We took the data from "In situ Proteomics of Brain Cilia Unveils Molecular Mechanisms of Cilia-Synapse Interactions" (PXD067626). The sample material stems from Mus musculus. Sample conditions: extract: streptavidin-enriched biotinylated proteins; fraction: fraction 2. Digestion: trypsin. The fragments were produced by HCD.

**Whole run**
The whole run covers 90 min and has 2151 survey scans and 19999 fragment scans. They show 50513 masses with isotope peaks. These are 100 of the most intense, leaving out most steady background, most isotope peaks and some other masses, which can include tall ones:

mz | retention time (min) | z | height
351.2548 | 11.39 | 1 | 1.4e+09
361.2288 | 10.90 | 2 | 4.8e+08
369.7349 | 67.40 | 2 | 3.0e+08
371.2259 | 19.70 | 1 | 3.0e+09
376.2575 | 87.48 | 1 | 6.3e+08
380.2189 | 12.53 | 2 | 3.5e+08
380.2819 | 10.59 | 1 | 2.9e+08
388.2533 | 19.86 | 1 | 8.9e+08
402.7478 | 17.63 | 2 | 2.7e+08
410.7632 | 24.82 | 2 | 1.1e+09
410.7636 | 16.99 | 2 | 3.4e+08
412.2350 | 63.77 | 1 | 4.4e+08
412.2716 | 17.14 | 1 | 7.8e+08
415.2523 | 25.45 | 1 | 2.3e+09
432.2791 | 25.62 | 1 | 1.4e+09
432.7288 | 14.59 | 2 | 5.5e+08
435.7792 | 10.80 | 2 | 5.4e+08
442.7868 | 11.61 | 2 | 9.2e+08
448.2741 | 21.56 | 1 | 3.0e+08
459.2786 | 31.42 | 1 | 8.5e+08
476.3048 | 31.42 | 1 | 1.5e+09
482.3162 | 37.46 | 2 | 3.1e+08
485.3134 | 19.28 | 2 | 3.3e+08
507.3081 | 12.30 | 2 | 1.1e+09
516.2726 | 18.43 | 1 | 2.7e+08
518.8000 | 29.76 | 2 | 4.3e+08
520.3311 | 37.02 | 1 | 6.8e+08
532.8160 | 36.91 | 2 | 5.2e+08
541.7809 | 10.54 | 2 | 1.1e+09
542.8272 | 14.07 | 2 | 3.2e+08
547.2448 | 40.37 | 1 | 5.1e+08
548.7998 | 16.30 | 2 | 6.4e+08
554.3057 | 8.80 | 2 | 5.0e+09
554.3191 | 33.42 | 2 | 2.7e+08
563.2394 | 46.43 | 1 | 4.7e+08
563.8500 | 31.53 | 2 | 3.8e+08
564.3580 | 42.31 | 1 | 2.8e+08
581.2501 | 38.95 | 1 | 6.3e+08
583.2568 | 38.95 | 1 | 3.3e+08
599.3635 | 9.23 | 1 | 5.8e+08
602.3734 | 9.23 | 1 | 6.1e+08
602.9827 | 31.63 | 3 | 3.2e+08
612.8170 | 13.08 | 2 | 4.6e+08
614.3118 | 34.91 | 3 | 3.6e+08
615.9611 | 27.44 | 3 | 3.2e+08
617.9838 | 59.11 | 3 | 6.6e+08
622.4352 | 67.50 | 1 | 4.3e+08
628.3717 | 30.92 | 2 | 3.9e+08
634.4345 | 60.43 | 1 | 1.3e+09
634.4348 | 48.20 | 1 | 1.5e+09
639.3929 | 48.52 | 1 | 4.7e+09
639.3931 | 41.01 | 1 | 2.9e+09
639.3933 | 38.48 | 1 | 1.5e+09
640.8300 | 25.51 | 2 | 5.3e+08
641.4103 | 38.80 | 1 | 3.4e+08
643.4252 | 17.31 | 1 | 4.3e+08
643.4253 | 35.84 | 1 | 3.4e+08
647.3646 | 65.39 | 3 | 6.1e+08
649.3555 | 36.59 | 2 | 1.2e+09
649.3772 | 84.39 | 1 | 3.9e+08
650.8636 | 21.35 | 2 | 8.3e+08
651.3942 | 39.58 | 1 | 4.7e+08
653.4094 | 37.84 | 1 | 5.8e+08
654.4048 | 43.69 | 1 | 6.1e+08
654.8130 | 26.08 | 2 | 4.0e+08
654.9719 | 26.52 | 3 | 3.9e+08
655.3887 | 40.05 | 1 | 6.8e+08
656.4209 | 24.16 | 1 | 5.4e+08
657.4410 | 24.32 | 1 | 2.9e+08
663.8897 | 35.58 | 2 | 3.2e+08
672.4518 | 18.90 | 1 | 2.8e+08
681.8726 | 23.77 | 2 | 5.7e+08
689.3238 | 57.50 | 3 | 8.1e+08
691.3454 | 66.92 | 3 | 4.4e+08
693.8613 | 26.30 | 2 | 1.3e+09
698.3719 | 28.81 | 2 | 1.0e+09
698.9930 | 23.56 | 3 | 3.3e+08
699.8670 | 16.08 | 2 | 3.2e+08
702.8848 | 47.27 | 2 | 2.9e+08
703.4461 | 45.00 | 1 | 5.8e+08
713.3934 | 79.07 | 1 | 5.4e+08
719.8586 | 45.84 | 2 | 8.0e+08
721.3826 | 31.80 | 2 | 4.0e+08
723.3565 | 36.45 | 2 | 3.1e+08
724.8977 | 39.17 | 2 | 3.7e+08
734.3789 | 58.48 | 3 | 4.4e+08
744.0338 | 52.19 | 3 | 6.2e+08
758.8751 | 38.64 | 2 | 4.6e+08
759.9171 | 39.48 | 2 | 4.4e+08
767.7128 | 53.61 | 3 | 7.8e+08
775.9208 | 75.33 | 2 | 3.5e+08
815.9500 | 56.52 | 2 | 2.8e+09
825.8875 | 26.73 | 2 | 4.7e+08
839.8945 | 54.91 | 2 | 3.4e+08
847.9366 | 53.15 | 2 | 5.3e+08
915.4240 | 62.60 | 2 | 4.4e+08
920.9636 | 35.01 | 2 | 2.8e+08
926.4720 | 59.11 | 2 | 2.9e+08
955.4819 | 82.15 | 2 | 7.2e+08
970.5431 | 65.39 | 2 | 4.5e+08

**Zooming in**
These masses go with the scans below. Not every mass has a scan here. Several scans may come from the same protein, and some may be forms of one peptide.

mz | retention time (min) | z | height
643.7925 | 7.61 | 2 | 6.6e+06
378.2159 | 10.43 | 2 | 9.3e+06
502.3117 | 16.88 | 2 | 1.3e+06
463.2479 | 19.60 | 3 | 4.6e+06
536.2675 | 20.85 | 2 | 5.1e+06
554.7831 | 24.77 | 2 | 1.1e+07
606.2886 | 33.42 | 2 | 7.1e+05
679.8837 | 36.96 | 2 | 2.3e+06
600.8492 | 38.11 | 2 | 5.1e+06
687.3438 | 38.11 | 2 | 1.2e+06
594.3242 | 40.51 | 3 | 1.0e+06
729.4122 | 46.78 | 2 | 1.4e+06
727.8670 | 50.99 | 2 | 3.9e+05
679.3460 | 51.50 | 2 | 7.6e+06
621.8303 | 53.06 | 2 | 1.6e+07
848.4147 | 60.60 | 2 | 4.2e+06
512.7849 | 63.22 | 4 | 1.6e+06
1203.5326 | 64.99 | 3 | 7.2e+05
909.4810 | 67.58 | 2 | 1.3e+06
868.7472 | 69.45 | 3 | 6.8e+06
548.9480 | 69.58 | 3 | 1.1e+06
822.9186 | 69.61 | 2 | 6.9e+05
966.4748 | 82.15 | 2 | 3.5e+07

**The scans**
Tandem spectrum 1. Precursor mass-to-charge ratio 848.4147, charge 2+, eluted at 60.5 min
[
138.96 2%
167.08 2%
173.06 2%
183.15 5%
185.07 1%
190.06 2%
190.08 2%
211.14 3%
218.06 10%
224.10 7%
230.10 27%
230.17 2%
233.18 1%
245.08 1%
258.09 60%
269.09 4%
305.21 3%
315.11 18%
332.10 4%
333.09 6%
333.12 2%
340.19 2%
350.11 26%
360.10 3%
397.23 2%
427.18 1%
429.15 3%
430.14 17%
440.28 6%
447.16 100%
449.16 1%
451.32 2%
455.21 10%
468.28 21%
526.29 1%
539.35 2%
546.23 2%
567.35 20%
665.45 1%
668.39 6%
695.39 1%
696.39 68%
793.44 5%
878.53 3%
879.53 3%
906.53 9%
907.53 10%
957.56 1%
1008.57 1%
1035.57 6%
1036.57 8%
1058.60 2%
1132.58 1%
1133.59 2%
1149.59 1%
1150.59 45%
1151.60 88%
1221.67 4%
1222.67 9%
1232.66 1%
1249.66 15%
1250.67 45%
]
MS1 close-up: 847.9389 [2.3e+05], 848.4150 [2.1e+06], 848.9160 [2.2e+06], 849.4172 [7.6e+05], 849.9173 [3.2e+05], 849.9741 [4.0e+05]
Peptide: [TMTpro]-YVEPIEDVPC[Carbamidomethyl]GN (near certain, 99%)
Protein: Elongation factor 2 (Eef2, P58252)
Fragment annotation: 173.06 (y2-NH3), 183.15 (internal PI-CO), 190.06 (internal C[Carbamidomethyl]G-CO), 190.08 (y2), 211.14 (internal PI), 218.06 (internal C[Carbamidomethyl]G), 230.10 (internal PC[Carbamidomethyl]-CO), 245.08 (internal ED), 258.09 (internal PC[Carbamidomethyl]), 305.21 (tag ion), 315.11 (internal PC[Carbamidomethyl]G), 332.10 (y3-H2O), 333.09 (y3-NH3), 340.19 (internal EPI), 350.11 (y3), 429.15 (y4-H2O), 430.14 (y4-NH3), 440.28 (a1), 447.16 (y4), 455.21 (internal PIED), 468.28 (b1), 539.35 (a2), 546.23 (y5), 567.35 (b2), 668.39 (a3), 696.39 (b3), 793.44 (b4), 878.53 (a5), 879.53 (a5 isotope), 906.53 (b5), 907.53 (b5 isotope), 1035.57 (b6), 1036.57 (b6 isotope), 1132.58 (b7-H2O), 1150.59 (b7), 1221.67 (a8), 1249.66 (b8)

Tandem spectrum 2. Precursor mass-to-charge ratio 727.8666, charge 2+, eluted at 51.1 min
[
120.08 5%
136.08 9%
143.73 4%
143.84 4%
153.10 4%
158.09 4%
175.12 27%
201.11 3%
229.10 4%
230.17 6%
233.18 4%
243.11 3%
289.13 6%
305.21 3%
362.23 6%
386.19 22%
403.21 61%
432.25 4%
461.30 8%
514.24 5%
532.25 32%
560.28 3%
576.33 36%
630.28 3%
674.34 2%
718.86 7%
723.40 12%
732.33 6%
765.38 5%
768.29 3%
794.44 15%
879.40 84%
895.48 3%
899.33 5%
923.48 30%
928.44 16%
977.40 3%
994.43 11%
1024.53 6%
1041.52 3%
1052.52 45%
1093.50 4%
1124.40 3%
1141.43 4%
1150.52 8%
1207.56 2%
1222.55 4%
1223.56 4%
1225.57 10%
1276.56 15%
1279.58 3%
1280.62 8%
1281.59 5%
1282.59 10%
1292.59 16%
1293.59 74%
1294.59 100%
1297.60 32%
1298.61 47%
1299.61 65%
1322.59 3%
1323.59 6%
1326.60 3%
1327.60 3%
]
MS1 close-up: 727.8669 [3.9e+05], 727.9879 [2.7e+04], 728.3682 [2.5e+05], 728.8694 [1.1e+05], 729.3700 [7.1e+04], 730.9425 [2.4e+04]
Peptide: [TMTpro]-GVN[Deamidated]FAEEPMR (near certain, 99%)
Protein: cAMP-dependent protein kinase type II-beta regulatory subunit (Prkar2b, P31324)
Fragment annotation: 120.08 (imm. F), 158.09 (y1-NH3), 175.12 (y1), 201.11 (internal PM-CO), 229.10 (internal PM), 289.13 (y2-NH3), 305.21 (tag ion), 362.23 (b1), 386.19 (y3-NH3), 403.21 (y3), 461.30 (b2), 514.24 (y4-H2O), 532.25 (y4), 576.33 (b3), 718.86 (parent-H2O^2+), 723.40 (b4), 732.33 (y6), 794.44 (b5), 879.40 (y7), 895.48 (a6), 923.48 (b6), 977.40 (y8-NH3), 994.43 (y8), 1024.53 (a7), 1052.52 (b7), 1093.50 (y9), 1280.62 (b9)

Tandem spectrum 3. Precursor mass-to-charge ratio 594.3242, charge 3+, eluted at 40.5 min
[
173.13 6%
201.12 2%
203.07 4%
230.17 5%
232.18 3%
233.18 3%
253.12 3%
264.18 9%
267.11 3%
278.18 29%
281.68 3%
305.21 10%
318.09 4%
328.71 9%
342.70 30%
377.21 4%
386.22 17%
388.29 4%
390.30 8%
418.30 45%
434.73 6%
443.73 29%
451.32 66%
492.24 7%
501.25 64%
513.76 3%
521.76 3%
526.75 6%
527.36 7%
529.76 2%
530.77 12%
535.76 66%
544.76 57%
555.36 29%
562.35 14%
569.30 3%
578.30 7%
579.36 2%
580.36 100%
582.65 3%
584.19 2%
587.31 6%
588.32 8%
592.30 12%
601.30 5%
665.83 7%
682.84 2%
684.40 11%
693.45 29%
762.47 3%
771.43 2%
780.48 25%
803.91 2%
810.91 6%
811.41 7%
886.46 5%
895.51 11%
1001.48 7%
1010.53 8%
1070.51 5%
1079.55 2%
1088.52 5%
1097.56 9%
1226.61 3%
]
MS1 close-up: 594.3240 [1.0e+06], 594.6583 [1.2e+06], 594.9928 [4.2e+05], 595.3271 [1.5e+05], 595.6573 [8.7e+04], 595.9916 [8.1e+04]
Peptide: [TMTpro]-LHESDDSLEK[TMTpro] (near certain, 99%)
Protein: Chaperone Ric-8B (Ric8b, Q80XE1)
Fragment annotation: 173.13 (internal SL-CO), 201.12 (internal SL), 203.07 (internal SD), 267.11 (internal HE), 278.18 (b2^2+), 281.68 (y2-H2O^2+), 305.21 (tag ion), 318.09 (internal SDD), 342.70 (b3^2+), 377.21 (b4-H2O^2+), 386.22 (b4^2+), 390.30 (a1), 418.30 (b1), 434.73 (b5-H2O^2+), 443.73 (b5^2+), 451.32 (y1), 492.24 (b6-H2O^2+), 501.25 (b6^2+), 527.36 (a2), 535.76 (b7-H2O^2+), 544.76 (b7^2+), 555.36 (b2), 562.35 (y2-H2O), 580.36 (y2), 588.32 (parent-H2O^3+), 592.30 (b8-H2O^2+), 601.30 (b8^2+), 665.83 (b9^2+), 684.40 (b3), 693.45 (y3), 762.47 (y4-H2O), 771.43 (b4), 780.48 (y4), 886.46 (b5), 895.51 (y5), 1001.48 (b6), 1010.53 (y6), 1070.51 (b7-H2O), 1079.55 (y7-H2O), 1088.52 (b7), 1097.56 (y7), 1226.61 (y8)

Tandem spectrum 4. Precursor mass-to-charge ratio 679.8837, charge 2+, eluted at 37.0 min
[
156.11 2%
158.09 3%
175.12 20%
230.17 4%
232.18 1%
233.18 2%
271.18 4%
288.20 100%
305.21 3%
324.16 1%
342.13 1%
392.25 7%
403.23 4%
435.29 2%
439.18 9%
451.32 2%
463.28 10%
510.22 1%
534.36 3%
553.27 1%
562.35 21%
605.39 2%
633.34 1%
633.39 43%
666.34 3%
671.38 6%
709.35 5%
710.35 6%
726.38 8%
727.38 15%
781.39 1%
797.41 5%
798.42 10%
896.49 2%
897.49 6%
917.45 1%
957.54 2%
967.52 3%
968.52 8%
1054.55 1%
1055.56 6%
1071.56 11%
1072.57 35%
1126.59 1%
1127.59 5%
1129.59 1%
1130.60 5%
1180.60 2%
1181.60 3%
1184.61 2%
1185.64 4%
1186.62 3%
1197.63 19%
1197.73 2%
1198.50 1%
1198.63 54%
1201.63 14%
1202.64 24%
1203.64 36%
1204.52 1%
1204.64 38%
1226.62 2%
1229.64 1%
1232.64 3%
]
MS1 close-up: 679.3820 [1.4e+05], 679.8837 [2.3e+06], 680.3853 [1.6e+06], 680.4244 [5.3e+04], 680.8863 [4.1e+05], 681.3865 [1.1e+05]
Peptide: [TMTpro]-SAVAPPEDLR (near certain, 99%)
Protein: Tenascin-R (Tnr, Q8BYI9)
Fragment annotation: 158.09 (y1-NH3), 175.12 (y1), 271.18 (y2-NH3), 288.20 (y2), 305.21 (tag ion), 324.16 (internal PPE), 342.13 (internal PED), 392.25 (b1), 403.23 (y3), 435.29 (a2), 439.18 (internal PPED), 463.28 (b2), 534.36 (a3), 562.35 (b3), 605.39 (a4), 633.39 (b4), 709.35 (y6-NH3), 726.38 (y6), 797.41 (y7), 896.49 (y8), 967.52 (y9), 1071.56 (b8)

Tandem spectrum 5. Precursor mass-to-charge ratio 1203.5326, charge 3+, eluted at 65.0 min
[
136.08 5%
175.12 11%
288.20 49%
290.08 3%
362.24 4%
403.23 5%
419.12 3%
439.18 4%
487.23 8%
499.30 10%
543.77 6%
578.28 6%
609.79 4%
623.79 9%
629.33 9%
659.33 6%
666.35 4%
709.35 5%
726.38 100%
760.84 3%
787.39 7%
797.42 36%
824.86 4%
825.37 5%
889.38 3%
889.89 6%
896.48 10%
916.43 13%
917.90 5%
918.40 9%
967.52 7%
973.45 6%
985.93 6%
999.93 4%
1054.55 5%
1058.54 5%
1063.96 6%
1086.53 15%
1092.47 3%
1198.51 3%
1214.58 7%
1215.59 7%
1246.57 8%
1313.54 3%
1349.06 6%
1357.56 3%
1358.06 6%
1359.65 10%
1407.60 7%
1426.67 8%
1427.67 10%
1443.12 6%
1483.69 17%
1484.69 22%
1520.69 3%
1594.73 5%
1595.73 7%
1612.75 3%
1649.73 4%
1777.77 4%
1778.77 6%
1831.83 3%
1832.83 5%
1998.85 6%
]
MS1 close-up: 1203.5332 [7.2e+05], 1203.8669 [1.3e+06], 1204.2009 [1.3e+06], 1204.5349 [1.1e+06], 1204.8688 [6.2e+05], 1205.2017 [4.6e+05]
Compared with scan 4, the neutral mass is about 2249.82 Da heavier. The peaks in common include that scan's y1, y2, y3, y6, y7, y8 and y9.
Peptide: [TMTpro]-GHC[Carbamidomethyl]QEGLC[Carbamidomethyl]IC[Carbamidomethyl]EEGYQGPDC[Carbamidomethyl]SAVAPPEDLR (near certain, 99%)
Protein: Tenascin-R (Tnr, Q8BYI9)
Fragment annotation: 136.08 (imm. Y), 175.12 (y1), 288.20 (y2), 290.08 (internal C[Carbamidomethyl]E), 362.24 (b1), 403.23 (y3), 419.12 (internal C[Carbamidomethyl]EE), 439.18 (internal PPED), 487.23 (b6^2+), 499.30 (b2), 543.77 (b7^2+), 623.79 (b8^2+), 629.33 (y5), 659.33 (b3), 709.35 (y6-NH3), 726.38 (y6), 787.39 (b4), 797.42 (y7), 824.86 (b11^2+), 825.37 (b11^2+ isotope), 889.38 (b12^2+), 889.89 (b12^2+ isotope), 896.48 (y8), 916.43 (b5), 917.90 (b13^2+), 918.40 (b13^2+ isotope), 967.52 (y9), 973.45 (b6), 1054.55 (y10), 1058.54 (a7), 1086.53 (b7), 1214.58 (y11), 1215.59 (y11 isotope), 1246.57 (b8), 1359.65 (b9), 1426.67 (y13), 1427.67 (y13 isotope), 1483.69 (y14), 1484.69 (y14 isotope), 1594.73 (y15-NH3), 1595.73 (y15-NH3 isotope), 1777.77 (b12), 1778.77 (b12 isotope), 1831.83 (y17), 1832.83 (y17 isotope)

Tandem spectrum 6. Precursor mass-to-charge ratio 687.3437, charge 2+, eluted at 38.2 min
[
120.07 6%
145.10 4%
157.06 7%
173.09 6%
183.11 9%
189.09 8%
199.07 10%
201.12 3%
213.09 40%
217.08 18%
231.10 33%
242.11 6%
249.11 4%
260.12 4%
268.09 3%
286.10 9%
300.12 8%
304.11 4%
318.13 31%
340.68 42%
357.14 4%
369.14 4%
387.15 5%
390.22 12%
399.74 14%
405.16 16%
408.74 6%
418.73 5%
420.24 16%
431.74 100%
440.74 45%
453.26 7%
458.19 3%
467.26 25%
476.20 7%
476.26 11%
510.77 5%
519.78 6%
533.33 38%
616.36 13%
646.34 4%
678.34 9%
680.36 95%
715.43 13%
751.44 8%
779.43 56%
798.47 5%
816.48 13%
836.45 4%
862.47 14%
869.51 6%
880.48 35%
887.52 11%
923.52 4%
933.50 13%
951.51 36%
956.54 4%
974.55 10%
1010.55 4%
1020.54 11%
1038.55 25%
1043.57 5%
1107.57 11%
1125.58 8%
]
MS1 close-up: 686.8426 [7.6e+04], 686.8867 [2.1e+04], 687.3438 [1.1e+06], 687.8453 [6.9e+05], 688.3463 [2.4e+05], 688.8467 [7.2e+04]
Peptide: [TMTpro]-DLM[Oxidation]VTASSET (near certain, 99%)
Protein: Tenascin-R (Tnr, Q8BYI9)
Fragment annotation: 120.07 (y1), 145.10 (internal TA-CO), 173.09 (internal TA), 183.11 (internal VT-H2O), 189.09 (internal SE-CO), 199.07 (internal SE-H2O), 201.12 (internal VT), 217.08 (internal SE), 231.10 (y2-H2O), 242.11 (internal TAS-H2O), 249.11 (y2), 260.12 (internal TAS), 286.10 (internal SSE-H2O), 304.11 (internal SSE), 318.13 (y3-H2O), 405.16 (y4-H2O), 420.24 (b1), 476.20 (y5-H2O), 533.33 (b2), 616.36 (b3-CH4SO), 678.34 (parent-H2O^2+), 680.36 (b3), 715.43 (b4-CH4SO), 751.44 (a4), 779.43 (b4), 816.48 (b5-CH4SO), 862.47 (b5-H2O), 880.48 (b5), 887.52 (b6-CH4SO), 923.52 (a6), 933.50 (b6-H2O), 951.51 (b6), 974.55 (b7-CH4SO), 1010.55 (a7), 1020.54 (b7-H2O), 1038.55 (b7), 1107.57 (b8-H2O), 1125.58 (b8)

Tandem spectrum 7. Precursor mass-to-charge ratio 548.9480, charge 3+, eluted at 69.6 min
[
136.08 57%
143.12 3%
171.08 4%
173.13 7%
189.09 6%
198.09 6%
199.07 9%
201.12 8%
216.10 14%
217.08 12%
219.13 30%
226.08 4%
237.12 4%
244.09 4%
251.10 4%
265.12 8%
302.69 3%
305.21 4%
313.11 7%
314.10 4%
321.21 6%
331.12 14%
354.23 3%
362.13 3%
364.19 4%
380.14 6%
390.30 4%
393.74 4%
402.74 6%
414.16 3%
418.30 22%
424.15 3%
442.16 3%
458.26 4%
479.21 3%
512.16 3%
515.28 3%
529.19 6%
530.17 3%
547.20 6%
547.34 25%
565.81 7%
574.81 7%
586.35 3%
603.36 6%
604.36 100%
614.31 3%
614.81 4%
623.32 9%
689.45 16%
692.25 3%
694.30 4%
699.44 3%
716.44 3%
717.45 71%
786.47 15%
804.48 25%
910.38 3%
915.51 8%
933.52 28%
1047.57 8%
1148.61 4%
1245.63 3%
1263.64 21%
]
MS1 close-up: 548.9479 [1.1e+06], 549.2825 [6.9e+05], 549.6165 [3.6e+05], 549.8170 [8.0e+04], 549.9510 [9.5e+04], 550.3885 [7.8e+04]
Peptide: [TMTpro]-LEGLSENTDYTV (near certain, 99%)
Protein: Tenascin-R (Tnr, Q8BYI9)
Fragment annotation: 136.08 (imm. Y), 189.09 (internal SE-CO), 198.09 (internal NT-H2O), 199.07 (internal SE-H2O), 201.12 (y2-H2O), 216.10 (internal NT), 217.08 (internal SE), 219.13 (y2), 226.08 (internal EN-H2O), 237.12 (internal YT-CO), 244.09 (internal EN), 265.12 (internal YT), 305.21 (tag ion), 313.11 (internal SEN-H2O), 331.12 (internal SEN), 362.13 (internal TDY-H2O), 364.19 (y3-H2O), 380.14 (internal TDY), 390.30 (a1), 418.30 (b1), 479.21 (y4-H2O), 547.34 (b2), 586.35 (b3-H2O), 604.36 (b3), 689.45 (a4), 694.30 (y6-H2O), 699.44 (b4-H2O), 717.45 (b4), 786.47 (b5-H2O), 804.48 (b5), 910.38 (y8-H2O), 915.51 (b6-H2O), 933.52 (b6), 1047.57 (b7), 1148.61 (b8), 1245.63 (b9-H2O), 1263.64 (b9)

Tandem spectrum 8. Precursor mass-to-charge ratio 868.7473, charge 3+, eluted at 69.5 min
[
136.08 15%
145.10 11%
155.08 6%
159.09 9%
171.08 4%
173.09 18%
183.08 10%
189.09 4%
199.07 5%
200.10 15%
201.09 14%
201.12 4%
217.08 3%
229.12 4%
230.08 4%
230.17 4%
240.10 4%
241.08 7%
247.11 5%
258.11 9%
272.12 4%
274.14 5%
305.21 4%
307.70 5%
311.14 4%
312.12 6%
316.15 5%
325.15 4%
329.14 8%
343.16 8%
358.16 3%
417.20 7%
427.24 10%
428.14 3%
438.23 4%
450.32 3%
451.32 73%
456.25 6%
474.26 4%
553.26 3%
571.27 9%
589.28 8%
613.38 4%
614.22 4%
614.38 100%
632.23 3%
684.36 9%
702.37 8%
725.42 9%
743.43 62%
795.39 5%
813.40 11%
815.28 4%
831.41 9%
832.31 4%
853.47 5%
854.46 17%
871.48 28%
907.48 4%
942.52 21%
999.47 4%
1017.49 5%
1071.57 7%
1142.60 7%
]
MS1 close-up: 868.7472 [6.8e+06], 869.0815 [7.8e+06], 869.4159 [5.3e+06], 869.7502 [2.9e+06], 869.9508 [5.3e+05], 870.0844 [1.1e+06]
Peptide: TATSLDLEWDNSEAEAQEYK[TMTpro] (near certain, 99%)
Protein: Tenascin-R (Tnr, Q8BYI9)
Fragment annotation: 136.08 (imm. Y), 145.10 (a2), 155.08 (b2-H2O), 159.09 (imm. W), 171.08 (internal TS-H2O), 173.09 (b2), 183.08 (internal EA-H2O), 189.09 (internal TS), 199.07 (internal SE-H2O), 200.10 (internal AQ), 201.09 (internal EA), 201.12 (internal SL), 217.08 (internal SE), 229.12 (internal LD), 230.08 (internal DN), 240.10 (internal QE-H2O), 258.11 (internal QE), 272.12 (internal AEA), 274.14 (b3), 305.21 (tag ion), 307.70 (y2^2+), 311.14 (internal EAQ-H2O), 316.15 (internal SLD), 329.14 (internal EAQ), 343.16 (b4-H2O), 358.16 (internal DLE), 417.20 (internal TSLD), 427.24 (y4-H2O^2+), 451.32 (y1), 456.25 (b5-H2O), 474.26 (b5), 571.27 (b6-H2O), 589.28 (b6), 614.38 (y2), 684.36 (b7-H2O), 702.37 (b7), 725.42 (y3-H2O), 743.43 (y3), 813.40 (b8-H2O), 831.41 (b8), 853.47 (y4-H2O), 854.46 (y4-NH3), 871.48 (y4), 942.52 (y5), 999.47 (b9-H2O), 1017.49 (b9), 1071.57 (y6), 1142.60 (y7)

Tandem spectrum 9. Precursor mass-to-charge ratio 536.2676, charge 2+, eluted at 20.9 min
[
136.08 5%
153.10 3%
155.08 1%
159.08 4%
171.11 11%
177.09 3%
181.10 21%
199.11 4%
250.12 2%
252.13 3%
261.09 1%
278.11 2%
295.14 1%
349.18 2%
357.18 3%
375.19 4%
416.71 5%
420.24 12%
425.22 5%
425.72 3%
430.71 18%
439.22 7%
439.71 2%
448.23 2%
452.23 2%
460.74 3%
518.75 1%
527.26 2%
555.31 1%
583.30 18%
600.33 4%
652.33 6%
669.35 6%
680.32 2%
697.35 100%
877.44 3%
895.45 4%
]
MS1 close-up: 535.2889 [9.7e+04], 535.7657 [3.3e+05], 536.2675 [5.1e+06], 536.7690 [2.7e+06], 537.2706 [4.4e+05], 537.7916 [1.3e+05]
Peptide: [TMTpro]-DYNPTAS (very likely, 90%)
Protein: Hexokinase-1 (Hk1, P17710)
Fragment annotation: 136.08 (imm. Y), 159.08 (y2-H2O), 171.11 (internal PT-CO), 177.09 (y2), 181.10 (internal PT-H2O), 199.11 (internal PT), 250.12 (internal YN-CO), 278.11 (internal YN), 357.18 (y4-H2O), 375.19 (y4), 420.24 (b1), 527.26 (parent-H2O^2+), 555.31 (a2), 583.30 (b2), 669.35 (a3), 680.32 (b3-NH3), 697.35 (b3), 877.44 (b5-H2O), 895.45 (b5)

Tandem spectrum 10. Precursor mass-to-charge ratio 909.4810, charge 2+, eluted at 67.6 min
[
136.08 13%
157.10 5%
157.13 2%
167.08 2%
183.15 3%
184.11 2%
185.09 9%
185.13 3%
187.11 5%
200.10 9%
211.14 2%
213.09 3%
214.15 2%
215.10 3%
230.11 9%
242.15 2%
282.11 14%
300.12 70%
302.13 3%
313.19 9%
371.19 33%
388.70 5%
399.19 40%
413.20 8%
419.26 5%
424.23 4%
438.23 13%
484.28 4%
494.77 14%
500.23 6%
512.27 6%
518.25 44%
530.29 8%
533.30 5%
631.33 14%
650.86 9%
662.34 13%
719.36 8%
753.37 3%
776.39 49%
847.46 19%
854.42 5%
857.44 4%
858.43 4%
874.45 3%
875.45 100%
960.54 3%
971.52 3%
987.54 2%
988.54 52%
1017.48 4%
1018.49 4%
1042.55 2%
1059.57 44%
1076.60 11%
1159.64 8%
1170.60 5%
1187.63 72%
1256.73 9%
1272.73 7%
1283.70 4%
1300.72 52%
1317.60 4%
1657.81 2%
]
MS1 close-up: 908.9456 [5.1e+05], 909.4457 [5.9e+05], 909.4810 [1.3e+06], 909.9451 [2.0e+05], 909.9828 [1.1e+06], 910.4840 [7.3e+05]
Peptide: [TMTpro]-NNEGGVIAQLPSDVT (near certain, 99%)
Protein: Tenascin-R (Tnr, Q8BYI9)
Fragment annotation: 157.10 (internal GV), 157.13 (internal IA-CO), 167.08 (internal PS-H2O), 183.15 (internal LP-CO), 185.09 (internal PS), 185.13 (internal IA), 187.11 (internal DV-CO), 200.10 (internal AQ), 211.14 (internal LP), 214.15 (internal QL-CO), 215.10 (internal DV), 242.15 (internal QL), 282.11 (internal PSD-H2O), 300.12 (internal PSD), 302.13 (internal SDV), 313.19 (internal IAQ), 399.19 (internal PSDV), 413.20 (internal LPSD), 419.26 (b1), 500.23 (y5-H2O), 518.25 (y5), 533.30 (b2), 631.33 (y6), 662.34 (b3), 719.36 (b4), 776.39 (b5), 847.46 (a6), 857.44 (b6-H2O), 858.43 (b6-NH3), 875.45 (b6), 960.54 (a7), 971.52 (b7-NH3), 988.54 (b7), 1042.55 (b8-NH3), 1059.57 (b8), 1159.64 (a9), 1170.60 (b9-NH3), 1187.63 (b9), 1272.73 (a10), 1283.70 (b10-NH3), 1300.72 (b10)

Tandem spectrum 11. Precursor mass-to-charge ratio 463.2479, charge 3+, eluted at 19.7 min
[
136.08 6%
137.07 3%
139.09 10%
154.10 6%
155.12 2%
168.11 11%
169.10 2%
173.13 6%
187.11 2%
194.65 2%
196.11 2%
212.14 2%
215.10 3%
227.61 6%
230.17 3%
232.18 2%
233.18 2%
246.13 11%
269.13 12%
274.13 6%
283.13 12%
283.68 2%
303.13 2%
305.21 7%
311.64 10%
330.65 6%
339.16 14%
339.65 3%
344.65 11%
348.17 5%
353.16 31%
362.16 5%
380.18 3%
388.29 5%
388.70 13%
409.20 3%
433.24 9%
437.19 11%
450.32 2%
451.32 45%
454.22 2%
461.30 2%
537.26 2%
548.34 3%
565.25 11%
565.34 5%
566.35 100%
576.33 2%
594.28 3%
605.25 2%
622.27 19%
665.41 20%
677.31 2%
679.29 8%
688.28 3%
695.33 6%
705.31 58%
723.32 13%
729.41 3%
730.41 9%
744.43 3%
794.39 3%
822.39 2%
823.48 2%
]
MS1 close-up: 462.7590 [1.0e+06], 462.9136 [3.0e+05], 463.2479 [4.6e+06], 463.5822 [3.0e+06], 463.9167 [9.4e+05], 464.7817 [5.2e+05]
Peptide: C[Carbamidomethyl]QYISAVDK[TMTpro] (likely, 80%) or none of these (long shot, 20%)
Protein: Dual E2 ubiquitin-conjugating enzyme/E3 ubiquitin-protein ligase BIRC6 (Birc6, O88738), if the peptide is right
Fragment annotation: 136.08 (imm. Y), 187.11 (internal VD-CO), 215.10 (internal VD), 283.68 (y2^2+), 305.21 (tag ion), 451.32 (y1), 548.34 (y2-H2O), 566.35 (y2), 665.41 (y3), 705.31 (b6-H2O), 822.39 (b7), 823.48 (y5)

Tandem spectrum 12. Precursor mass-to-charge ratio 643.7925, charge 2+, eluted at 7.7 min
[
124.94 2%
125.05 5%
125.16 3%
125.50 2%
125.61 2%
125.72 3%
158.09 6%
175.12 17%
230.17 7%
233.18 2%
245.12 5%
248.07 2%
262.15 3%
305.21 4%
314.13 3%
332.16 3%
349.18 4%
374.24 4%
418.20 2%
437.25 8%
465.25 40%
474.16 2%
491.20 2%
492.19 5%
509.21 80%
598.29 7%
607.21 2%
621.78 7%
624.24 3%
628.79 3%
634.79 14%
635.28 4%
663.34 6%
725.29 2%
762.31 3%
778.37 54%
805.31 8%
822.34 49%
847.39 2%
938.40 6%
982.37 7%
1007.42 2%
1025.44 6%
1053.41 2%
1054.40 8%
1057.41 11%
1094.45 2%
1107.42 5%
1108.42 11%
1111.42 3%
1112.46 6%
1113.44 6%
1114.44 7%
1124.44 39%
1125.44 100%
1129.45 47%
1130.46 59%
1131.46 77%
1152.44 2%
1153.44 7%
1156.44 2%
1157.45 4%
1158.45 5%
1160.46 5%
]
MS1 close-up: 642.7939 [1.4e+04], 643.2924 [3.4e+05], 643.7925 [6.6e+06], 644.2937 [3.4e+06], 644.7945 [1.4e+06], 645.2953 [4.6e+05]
Peptide: [TMTpro]-C[Carbamidomethyl]PTDC[Carbamidomethyl]SSR (near certain, 99%)
Protein: Tenascin-R (Tnr, Q8BYI9)
Fragment annotation: 158.09 (y1-NH3), 175.12 (y1), 245.12 (y2-NH3), 248.07 (internal C[Carbamidomethyl]S), 262.15 (y2), 305.21 (tag ion), 314.13 (internal PTD), 332.16 (y3-NH3), 349.18 (y3), 437.25 (a1), 465.25 (b1), 474.16 (internal PTDC[Carbamidomethyl]), 491.20 (y4-H2O), 492.19 (y4-NH3), 509.21 (y4), 607.21 (y5-NH3), 624.24 (y5), 634.79 (parent-H2O^2+), 635.28 (parent-NH3^2+), 663.34 (b3), 725.29 (y6), 778.37 (b4), 805.31 (y7-NH3), 822.34 (y7), 938.40 (b5), 1007.42 (b6-H2O), 1025.44 (b6), 1094.45 (b7-H2O)

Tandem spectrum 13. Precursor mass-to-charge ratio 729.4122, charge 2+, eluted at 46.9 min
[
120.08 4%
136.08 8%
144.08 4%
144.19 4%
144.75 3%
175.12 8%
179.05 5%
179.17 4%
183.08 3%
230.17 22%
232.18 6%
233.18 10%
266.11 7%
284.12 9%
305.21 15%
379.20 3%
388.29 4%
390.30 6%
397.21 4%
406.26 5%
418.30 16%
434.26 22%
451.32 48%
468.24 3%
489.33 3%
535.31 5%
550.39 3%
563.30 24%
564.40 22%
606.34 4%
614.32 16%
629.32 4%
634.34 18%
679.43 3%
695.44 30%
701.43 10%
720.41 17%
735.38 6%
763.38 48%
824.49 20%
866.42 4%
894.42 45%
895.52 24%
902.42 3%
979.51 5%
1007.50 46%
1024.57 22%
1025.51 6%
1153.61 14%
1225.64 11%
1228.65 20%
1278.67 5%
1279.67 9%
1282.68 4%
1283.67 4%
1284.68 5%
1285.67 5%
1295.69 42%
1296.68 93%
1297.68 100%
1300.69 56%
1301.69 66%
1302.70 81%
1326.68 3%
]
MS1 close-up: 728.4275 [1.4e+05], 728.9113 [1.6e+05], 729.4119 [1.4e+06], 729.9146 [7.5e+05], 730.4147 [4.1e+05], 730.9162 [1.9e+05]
Peptide: [TMTpro]-EEAEMLK[TMTpro] (near certain, 99%)
Protein: Serine/threonine-protein kinase WNK1 (Wnk1, P83741) (or a close relative)
Fragment annotation: 305.21 (tag ion), 406.26 (a1), 434.26 (b1), 451.32 (y1), 535.31 (a2), 563.30 (b2), 564.40 (y2), 606.34 (a3), 634.34 (b3), 695.44 (y3), 720.41 (parent-H2O^2+), 735.38 (a4), 763.38 (b4), 824.49 (y4), 866.42 (a5), 894.42 (b5), 895.52 (y5), 979.51 (a6), 1007.50 (b6), 1024.57 (y6)

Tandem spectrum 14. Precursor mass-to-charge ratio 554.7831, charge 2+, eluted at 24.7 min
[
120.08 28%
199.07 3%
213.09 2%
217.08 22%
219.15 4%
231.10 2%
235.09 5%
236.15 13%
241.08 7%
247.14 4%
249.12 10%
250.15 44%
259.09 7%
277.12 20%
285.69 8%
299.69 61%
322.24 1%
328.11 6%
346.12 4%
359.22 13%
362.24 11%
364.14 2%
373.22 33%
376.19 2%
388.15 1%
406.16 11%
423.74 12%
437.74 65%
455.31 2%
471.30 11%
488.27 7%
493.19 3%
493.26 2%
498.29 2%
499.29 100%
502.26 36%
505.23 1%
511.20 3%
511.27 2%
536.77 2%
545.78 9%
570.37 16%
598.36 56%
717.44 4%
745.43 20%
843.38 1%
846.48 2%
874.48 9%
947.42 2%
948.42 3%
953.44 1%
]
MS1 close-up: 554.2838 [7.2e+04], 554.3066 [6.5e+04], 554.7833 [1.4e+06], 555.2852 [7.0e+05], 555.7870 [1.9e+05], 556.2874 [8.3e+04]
Peptide: [TMTpro]-GHVFEES (near certain, 99%)
Protein: Elongation factor 2 (Eef2, P58252)
Fragment annotation: 120.08 (imm. F), 217.08 (y2-H2O), 219.15 (internal VF-CO), 231.10 (internal EE-CO), 235.09 (y2), 241.08 (internal EE-H2O), 247.14 (internal VF), 249.12 (internal FE-CO), 259.09 (internal EE), 277.12 (internal FE), 346.12 (y3-H2O), 362.24 (b1), 364.14 (y3), 373.22 (b4^2+), 376.19 (internal VFE), 388.15 (internal FEE-H2O), 406.16 (internal FEE), 437.74 (b5^2+), 471.30 (a2), 493.19 (y4-H2O), 493.26 (b6-H2O^2+), 499.29 (b2), 502.26 (b6^2+), 505.23 (internal VFEE), 511.20 (y4), 545.78 (parent-H2O^2+), 570.37 (a3), 598.36 (b3), 717.44 (a4), 745.43 (b4), 846.48 (a5), 874.48 (b5)

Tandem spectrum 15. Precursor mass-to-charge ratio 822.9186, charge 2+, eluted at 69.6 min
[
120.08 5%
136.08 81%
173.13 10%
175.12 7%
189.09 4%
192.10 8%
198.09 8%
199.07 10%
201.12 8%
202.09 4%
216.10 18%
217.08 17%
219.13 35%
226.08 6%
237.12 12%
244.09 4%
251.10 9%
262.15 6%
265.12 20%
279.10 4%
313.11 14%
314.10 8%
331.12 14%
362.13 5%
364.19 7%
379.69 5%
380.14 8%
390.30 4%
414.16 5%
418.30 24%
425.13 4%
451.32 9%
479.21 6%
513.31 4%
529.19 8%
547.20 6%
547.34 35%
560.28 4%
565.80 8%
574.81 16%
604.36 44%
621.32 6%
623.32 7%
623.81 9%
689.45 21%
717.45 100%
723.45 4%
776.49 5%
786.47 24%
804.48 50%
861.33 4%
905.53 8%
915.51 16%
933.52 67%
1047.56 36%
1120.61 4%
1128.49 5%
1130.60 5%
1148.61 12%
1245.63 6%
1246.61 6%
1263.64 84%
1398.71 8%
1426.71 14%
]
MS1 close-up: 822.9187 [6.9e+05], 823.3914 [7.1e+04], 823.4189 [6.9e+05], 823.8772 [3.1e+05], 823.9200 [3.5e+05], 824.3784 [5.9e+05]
The same neutral mass as scan 7, at another charge and at about the same time. The peaks in common include scan 7's b3, b4, b5, b6, b7, b8, b9 and y2.
Peptide: [TMTpro]-LEGLSENTDYTV (near certain, 99%)
Protein: Tenascin-R (Tnr, Q8BYI9)
Fragment annotation: 136.08 (imm. Y), 189.09 (internal SE-CO), 198.09 (internal NT-H2O), 199.07 (internal SE-H2O), 201.12 (y2-H2O), 216.10 (internal NT), 217.08 (internal SE), 219.13 (y2), 226.08 (internal EN-H2O), 237.12 (internal YT-CO), 244.09 (internal EN), 251.10 (internal DY-CO), 265.12 (internal YT), 279.10 (internal DY), 313.11 (internal SEN-H2O), 331.12 (internal SEN), 362.13 (internal TDY-H2O), 364.19 (y3-H2O), 380.14 (internal TDY), 390.30 (a1), 418.30 (b1), 479.21 (y4-H2O), 547.34 (b2), 604.36 (b3), 689.45 (a4), 717.45 (b4), 776.49 (a5), 786.47 (b5-H2O), 804.48 (b5), 905.53 (a6), 915.51 (b6-H2O), 933.52 (b6), 1047.56 (b7), 1120.61 (a8), 1130.60 (b8-H2O), 1148.61 (b8), 1245.63 (b9-H2O), 1246.61 (b9-NH3), 1263.64 (b9), 1398.71 (a10), 1426.71 (b10)

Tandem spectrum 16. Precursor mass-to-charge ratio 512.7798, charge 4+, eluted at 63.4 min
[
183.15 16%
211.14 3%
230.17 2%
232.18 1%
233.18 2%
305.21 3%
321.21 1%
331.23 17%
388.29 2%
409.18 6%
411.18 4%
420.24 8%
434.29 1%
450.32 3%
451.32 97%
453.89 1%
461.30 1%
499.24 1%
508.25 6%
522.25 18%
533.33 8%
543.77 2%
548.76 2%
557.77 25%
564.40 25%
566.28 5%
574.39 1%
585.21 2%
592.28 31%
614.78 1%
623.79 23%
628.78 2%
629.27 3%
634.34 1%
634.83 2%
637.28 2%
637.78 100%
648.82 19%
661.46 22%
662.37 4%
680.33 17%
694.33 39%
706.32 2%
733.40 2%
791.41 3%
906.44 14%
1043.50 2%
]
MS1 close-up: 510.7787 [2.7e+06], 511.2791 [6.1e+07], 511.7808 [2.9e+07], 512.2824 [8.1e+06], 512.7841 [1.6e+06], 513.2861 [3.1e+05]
Peptide: [TMTpro]-DLEEDHAC[Carbamidomethyl]IPIK[TMTpro] (near certain, 99%)
Protein: Elongation factor 2 (Eef2, P58252)
Fragment annotation: 183.15 (internal IP-CO), 211.14 (internal IP), 305.21 (tag ion), 331.23 (y3^2+), 420.24 (b1), 434.29 (y1-NH3), 451.32 (y1), 522.25 (b6^2+), 533.33 (b2), 548.76 (b7-H2O^2+), 557.77 (b7^2+), 564.40 (y2), 628.78 (b8-H2O^2+), 637.78 (b8^2+), 661.46 (y3), 662.37 (b3), 694.33 (b9^2+), 791.41 (b4), 906.44 (b5), 1043.50 (b6)

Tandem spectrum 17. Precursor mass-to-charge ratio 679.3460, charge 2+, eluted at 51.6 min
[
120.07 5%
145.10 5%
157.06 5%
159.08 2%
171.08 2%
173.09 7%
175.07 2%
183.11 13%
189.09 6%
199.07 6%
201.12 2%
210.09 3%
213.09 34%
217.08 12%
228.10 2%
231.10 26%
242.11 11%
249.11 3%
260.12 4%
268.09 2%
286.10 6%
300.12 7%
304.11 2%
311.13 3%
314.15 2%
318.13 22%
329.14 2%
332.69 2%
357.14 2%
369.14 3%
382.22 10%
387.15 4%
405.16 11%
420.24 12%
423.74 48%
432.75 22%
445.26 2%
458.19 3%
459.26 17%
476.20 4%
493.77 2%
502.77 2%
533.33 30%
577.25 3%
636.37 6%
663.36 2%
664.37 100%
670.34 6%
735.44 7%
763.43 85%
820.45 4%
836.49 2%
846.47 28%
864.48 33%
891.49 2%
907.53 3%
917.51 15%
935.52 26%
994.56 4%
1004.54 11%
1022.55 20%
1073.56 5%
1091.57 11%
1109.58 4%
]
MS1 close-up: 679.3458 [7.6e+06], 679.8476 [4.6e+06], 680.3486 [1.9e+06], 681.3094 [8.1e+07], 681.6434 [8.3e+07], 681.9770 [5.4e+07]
Compared with scan 6, this peptide measures about 16.00 Da lighter. Recurring here: that scan's b1, b2, y1 and y2. Shifted by that mass: that scan's b3 to 664.37, b4 to 763.43, b5 to 864.48, b6 to 935.52, b7 to 1022.55.
Peptide: [TMTpro]-DLMVTASSET (near certain, 99%)
Protein: Tenascin-R (Tnr, Q8BYI9)
Fragment annotation: 120.07 (y1), 145.10 (internal TA-CO), 157.06 (internal SS-H2O), 159.08 (internal AS), 173.09 (internal TA), 175.07 (internal SS), 183.11 (internal VT-H2O), 189.09 (internal SE-CO), 199.07 (internal SE-H2O), 201.12 (internal VT), 217.08 (internal SE), 231.10 (y2-H2O), 242.11 (internal TAS-H2O), 249.11 (y2), 260.12 (internal TAS), 286.10 (internal SSE-H2O), 304.11 (internal SSE), 318.13 (y3-H2O), 405.16 (y4-H2O), 420.24 (b1), 476.20 (y5-H2O), 533.33 (b2), 577.25 (y6-H2O), 636.37 (a3), 664.37 (b3), 670.34 (parent-H2O^2+), 735.44 (a4), 763.43 (b4), 836.49 (a5), 846.47 (b5-H2O), 864.48 (b5), 907.53 (a6), 917.51 (b6-H2O), 935.52 (b6), 994.56 (a7), 1004.54 (b7-H2O), 1022.55 (b7), 1091.57 (b8-H2O), 1109.58 (b8)

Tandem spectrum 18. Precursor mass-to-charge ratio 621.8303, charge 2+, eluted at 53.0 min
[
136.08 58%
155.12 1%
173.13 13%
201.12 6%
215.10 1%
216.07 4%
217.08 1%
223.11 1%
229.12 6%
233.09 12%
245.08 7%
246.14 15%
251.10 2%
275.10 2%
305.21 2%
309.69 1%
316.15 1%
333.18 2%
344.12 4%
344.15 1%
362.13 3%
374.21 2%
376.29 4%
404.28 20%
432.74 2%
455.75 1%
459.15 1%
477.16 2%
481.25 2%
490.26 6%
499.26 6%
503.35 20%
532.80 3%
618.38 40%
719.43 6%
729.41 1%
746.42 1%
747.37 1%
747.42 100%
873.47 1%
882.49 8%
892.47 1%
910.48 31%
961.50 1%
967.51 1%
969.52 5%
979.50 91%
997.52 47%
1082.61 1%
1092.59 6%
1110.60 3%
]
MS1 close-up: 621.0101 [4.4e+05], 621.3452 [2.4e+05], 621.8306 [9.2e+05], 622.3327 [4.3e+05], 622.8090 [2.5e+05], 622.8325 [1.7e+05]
Peptide: [TMTpro]-VVDEYSLN (near certain, 99%)
Protein: Hexokinase-1 (Hk1, P17710)
Fragment annotation: 136.08 (imm. Y), 173.13 (internal SL-CO), 201.12 (internal SL), 215.10 (internal VD), 217.08 (internal DE-CO), 223.11 (internal YS-CO), 229.12 (y2-NH3), 233.09 (internal YS-H2O), 245.08 (internal DE), 246.14 (y2), 251.10 (internal YS), 305.21 (tag ion), 316.15 (y3-NH3), 333.18 (y3), 344.15 (internal VDE), 376.29 (a1), 404.28 (b1), 503.35 (b2), 618.38 (b3), 719.43 (a4), 729.41 (b4-H2O), 747.42 (b4), 882.49 (a5), 892.47 (b5-H2O), 910.48 (b5), 969.52 (a6), 979.50 (b6-H2O), 997.52 (b6), 1082.61 (a7), 1092.59 (b7-H2O), 1110.60 (b7)

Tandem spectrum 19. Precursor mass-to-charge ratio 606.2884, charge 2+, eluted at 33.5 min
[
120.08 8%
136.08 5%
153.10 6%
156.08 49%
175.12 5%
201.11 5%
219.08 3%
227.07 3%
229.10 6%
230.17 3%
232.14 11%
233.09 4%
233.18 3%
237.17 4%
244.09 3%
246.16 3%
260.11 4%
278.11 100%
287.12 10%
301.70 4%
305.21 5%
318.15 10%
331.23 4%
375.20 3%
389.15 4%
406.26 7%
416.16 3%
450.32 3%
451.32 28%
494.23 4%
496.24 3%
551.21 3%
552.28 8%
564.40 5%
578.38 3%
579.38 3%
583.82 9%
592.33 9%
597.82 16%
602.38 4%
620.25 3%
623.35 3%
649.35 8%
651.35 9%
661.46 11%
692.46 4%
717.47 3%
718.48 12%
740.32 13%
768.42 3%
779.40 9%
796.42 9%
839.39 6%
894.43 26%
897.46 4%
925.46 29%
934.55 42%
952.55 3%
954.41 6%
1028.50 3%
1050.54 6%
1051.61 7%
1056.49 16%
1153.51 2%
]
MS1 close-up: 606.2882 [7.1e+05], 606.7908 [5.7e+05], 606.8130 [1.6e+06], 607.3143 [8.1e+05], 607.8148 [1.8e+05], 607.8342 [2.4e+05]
Peptide: [TMTpro]-TADGFEMH (near certain, 99%)
Protein: Retinol dehydrogenase 11 (Rdh11, Q9QYF1)
Fragment annotation: 120.08 (imm. F), 156.08 (y1), 244.09 (internal ADG), 287.12 (y2), 305.21 (tag ion), 406.26 (b1), 416.16 (y3), 592.33 (b3), 620.25 (y5), 649.35 (b4), 768.42 (a5), 796.42 (b5), 897.46 (a6), 925.46 (b6), 1028.50 (a7), 1056.49 (b7)

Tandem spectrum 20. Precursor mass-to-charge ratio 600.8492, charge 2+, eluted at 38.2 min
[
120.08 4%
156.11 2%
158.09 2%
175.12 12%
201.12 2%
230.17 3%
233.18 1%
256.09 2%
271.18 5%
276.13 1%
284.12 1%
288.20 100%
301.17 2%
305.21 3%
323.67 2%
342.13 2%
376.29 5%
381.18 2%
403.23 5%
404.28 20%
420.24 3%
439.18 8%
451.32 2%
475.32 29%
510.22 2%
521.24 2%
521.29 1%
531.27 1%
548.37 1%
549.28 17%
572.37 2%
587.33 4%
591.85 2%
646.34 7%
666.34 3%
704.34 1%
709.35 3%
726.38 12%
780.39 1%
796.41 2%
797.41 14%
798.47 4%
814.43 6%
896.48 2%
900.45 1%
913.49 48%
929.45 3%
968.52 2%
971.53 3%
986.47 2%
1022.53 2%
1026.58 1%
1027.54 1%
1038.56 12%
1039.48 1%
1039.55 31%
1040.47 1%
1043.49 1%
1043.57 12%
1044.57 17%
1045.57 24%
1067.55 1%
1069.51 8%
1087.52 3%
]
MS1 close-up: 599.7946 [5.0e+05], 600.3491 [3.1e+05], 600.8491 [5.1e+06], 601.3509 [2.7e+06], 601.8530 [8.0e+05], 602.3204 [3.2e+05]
Relative to scan 4, this peptide measures about 158.07 Da lighter. Recurring here: that scan's y1, y2, y3, y6 and y7. Moved by the same mass: that scan's b3 to 404.28 (b1 here), b4 to 475.32 (b2 here), b8 to 913.49 (b6 here).
Peptide: [TMTpro]-VAPPEDLR (near certain, 99%)
Protein: Tenascin-R (Tnr, Q8BYI9)
Fragment annotation: 158.09 (y1-NH3), 175.12 (y1), 271.18 (y2-NH3), 288.20 (y2), 305.21 (tag ion), 342.13 (internal PED), 376.29 (a1), 403.23 (y3), 404.28 (b1), 439.18 (internal PPED), 475.32 (b2), 572.37 (b3), 591.85 (parent-H2O^2+), 709.35 (y6-NH3), 726.38 (y6), 780.39 (y7-NH3), 797.41 (y7), 798.47 (b5), 913.49 (b6), 1026.58 (b7)

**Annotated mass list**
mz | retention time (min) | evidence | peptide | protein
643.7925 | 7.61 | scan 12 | [TMTpro]-C[Carbamidomethyl]PTDC[Carbamidomethyl]SSR | Tnr
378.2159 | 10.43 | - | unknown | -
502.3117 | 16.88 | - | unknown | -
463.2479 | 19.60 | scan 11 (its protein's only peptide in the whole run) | C[Carbamidomethyl]QYISAVDK[TMTpro] (uncertain) | Birc6, if the peptide is right (rests on one peptide)
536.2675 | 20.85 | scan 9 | [TMTpro]-DYNPTAS | Hk1
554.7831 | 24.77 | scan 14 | [TMTpro]-GHVFEES | Eef2
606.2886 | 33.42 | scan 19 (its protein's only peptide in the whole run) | [TMTpro]-TADGFEMH | Rdh11 (rests on one peptide)
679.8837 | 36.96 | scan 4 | [TMTpro]-SAVAPPEDLR | Tnr
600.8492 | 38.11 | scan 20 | [TMTpro]-VAPPEDLR | Tnr
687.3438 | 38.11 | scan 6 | [TMTpro]-DLM[Oxidation]VTASSET | Tnr
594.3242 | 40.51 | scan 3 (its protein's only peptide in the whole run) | [TMTpro]-LHESDDSLEK[TMTpro] | Ric8b (rests on one peptide)
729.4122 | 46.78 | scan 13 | [TMTpro]-EEAEMLK[TMTpro] | Wnk1 (or a close relative)
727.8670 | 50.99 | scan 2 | [TMTpro]-GVN[Deamidated]FAEEPMR | Prkar2b
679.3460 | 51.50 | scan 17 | [TMTpro]-DLMVTASSET | Tnr
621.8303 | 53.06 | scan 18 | [TMTpro]-VVDEYSLN | Hk1
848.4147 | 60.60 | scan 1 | [TMTpro]-YVEPIEDVPC[Carbamidomethyl]GN | Eef2
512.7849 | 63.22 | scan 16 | [TMTpro]-DLEEDHAC[Carbamidomethyl]IPIK[TMTpro] | Eef2
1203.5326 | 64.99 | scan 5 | [TMTpro]-GHC[Carbamidomethyl]QEGLC[Carbamidomethyl]IC[Carbamidomethyl]EEGYQGPDC[Carbamidomethyl]SAVAPPEDLR | Tnr
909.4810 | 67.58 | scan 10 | [TMTpro]-NNEGGVIAQLPSDVT | Tnr
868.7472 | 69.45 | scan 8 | TATSLDLEWDNSEAEAQEYK[TMTpro] | Tnr
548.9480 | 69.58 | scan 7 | [TMTpro]-LEGLSENTDYTV | Tnr
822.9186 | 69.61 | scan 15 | [TMTpro]-LEGLSENTDYTV | Tnr
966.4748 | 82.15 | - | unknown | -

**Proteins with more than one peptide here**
- Scans 1, 14 and 16: 3 peptides of Elongation factor 2 (Eef2, P58252). These scans cover residues 457-468, 560-571 and 768-774 of its 858 residues.
- Scans 4, 5, 6, 7, 8, 10, 12, 15, 17 and 20: 8 peptides of Tenascin-R (Tnr, Q8BYI9). These scans cover residues 235-242, 305-333, 453-467, 606-625, 691-700 and 1096-1107 of its 1358 residues.
- Scans 9 and 18: 2 peptides of Hexokinase-1 (Hk1, P17710). These scans cover residues 110-116 and 784-791 of its 974 residues.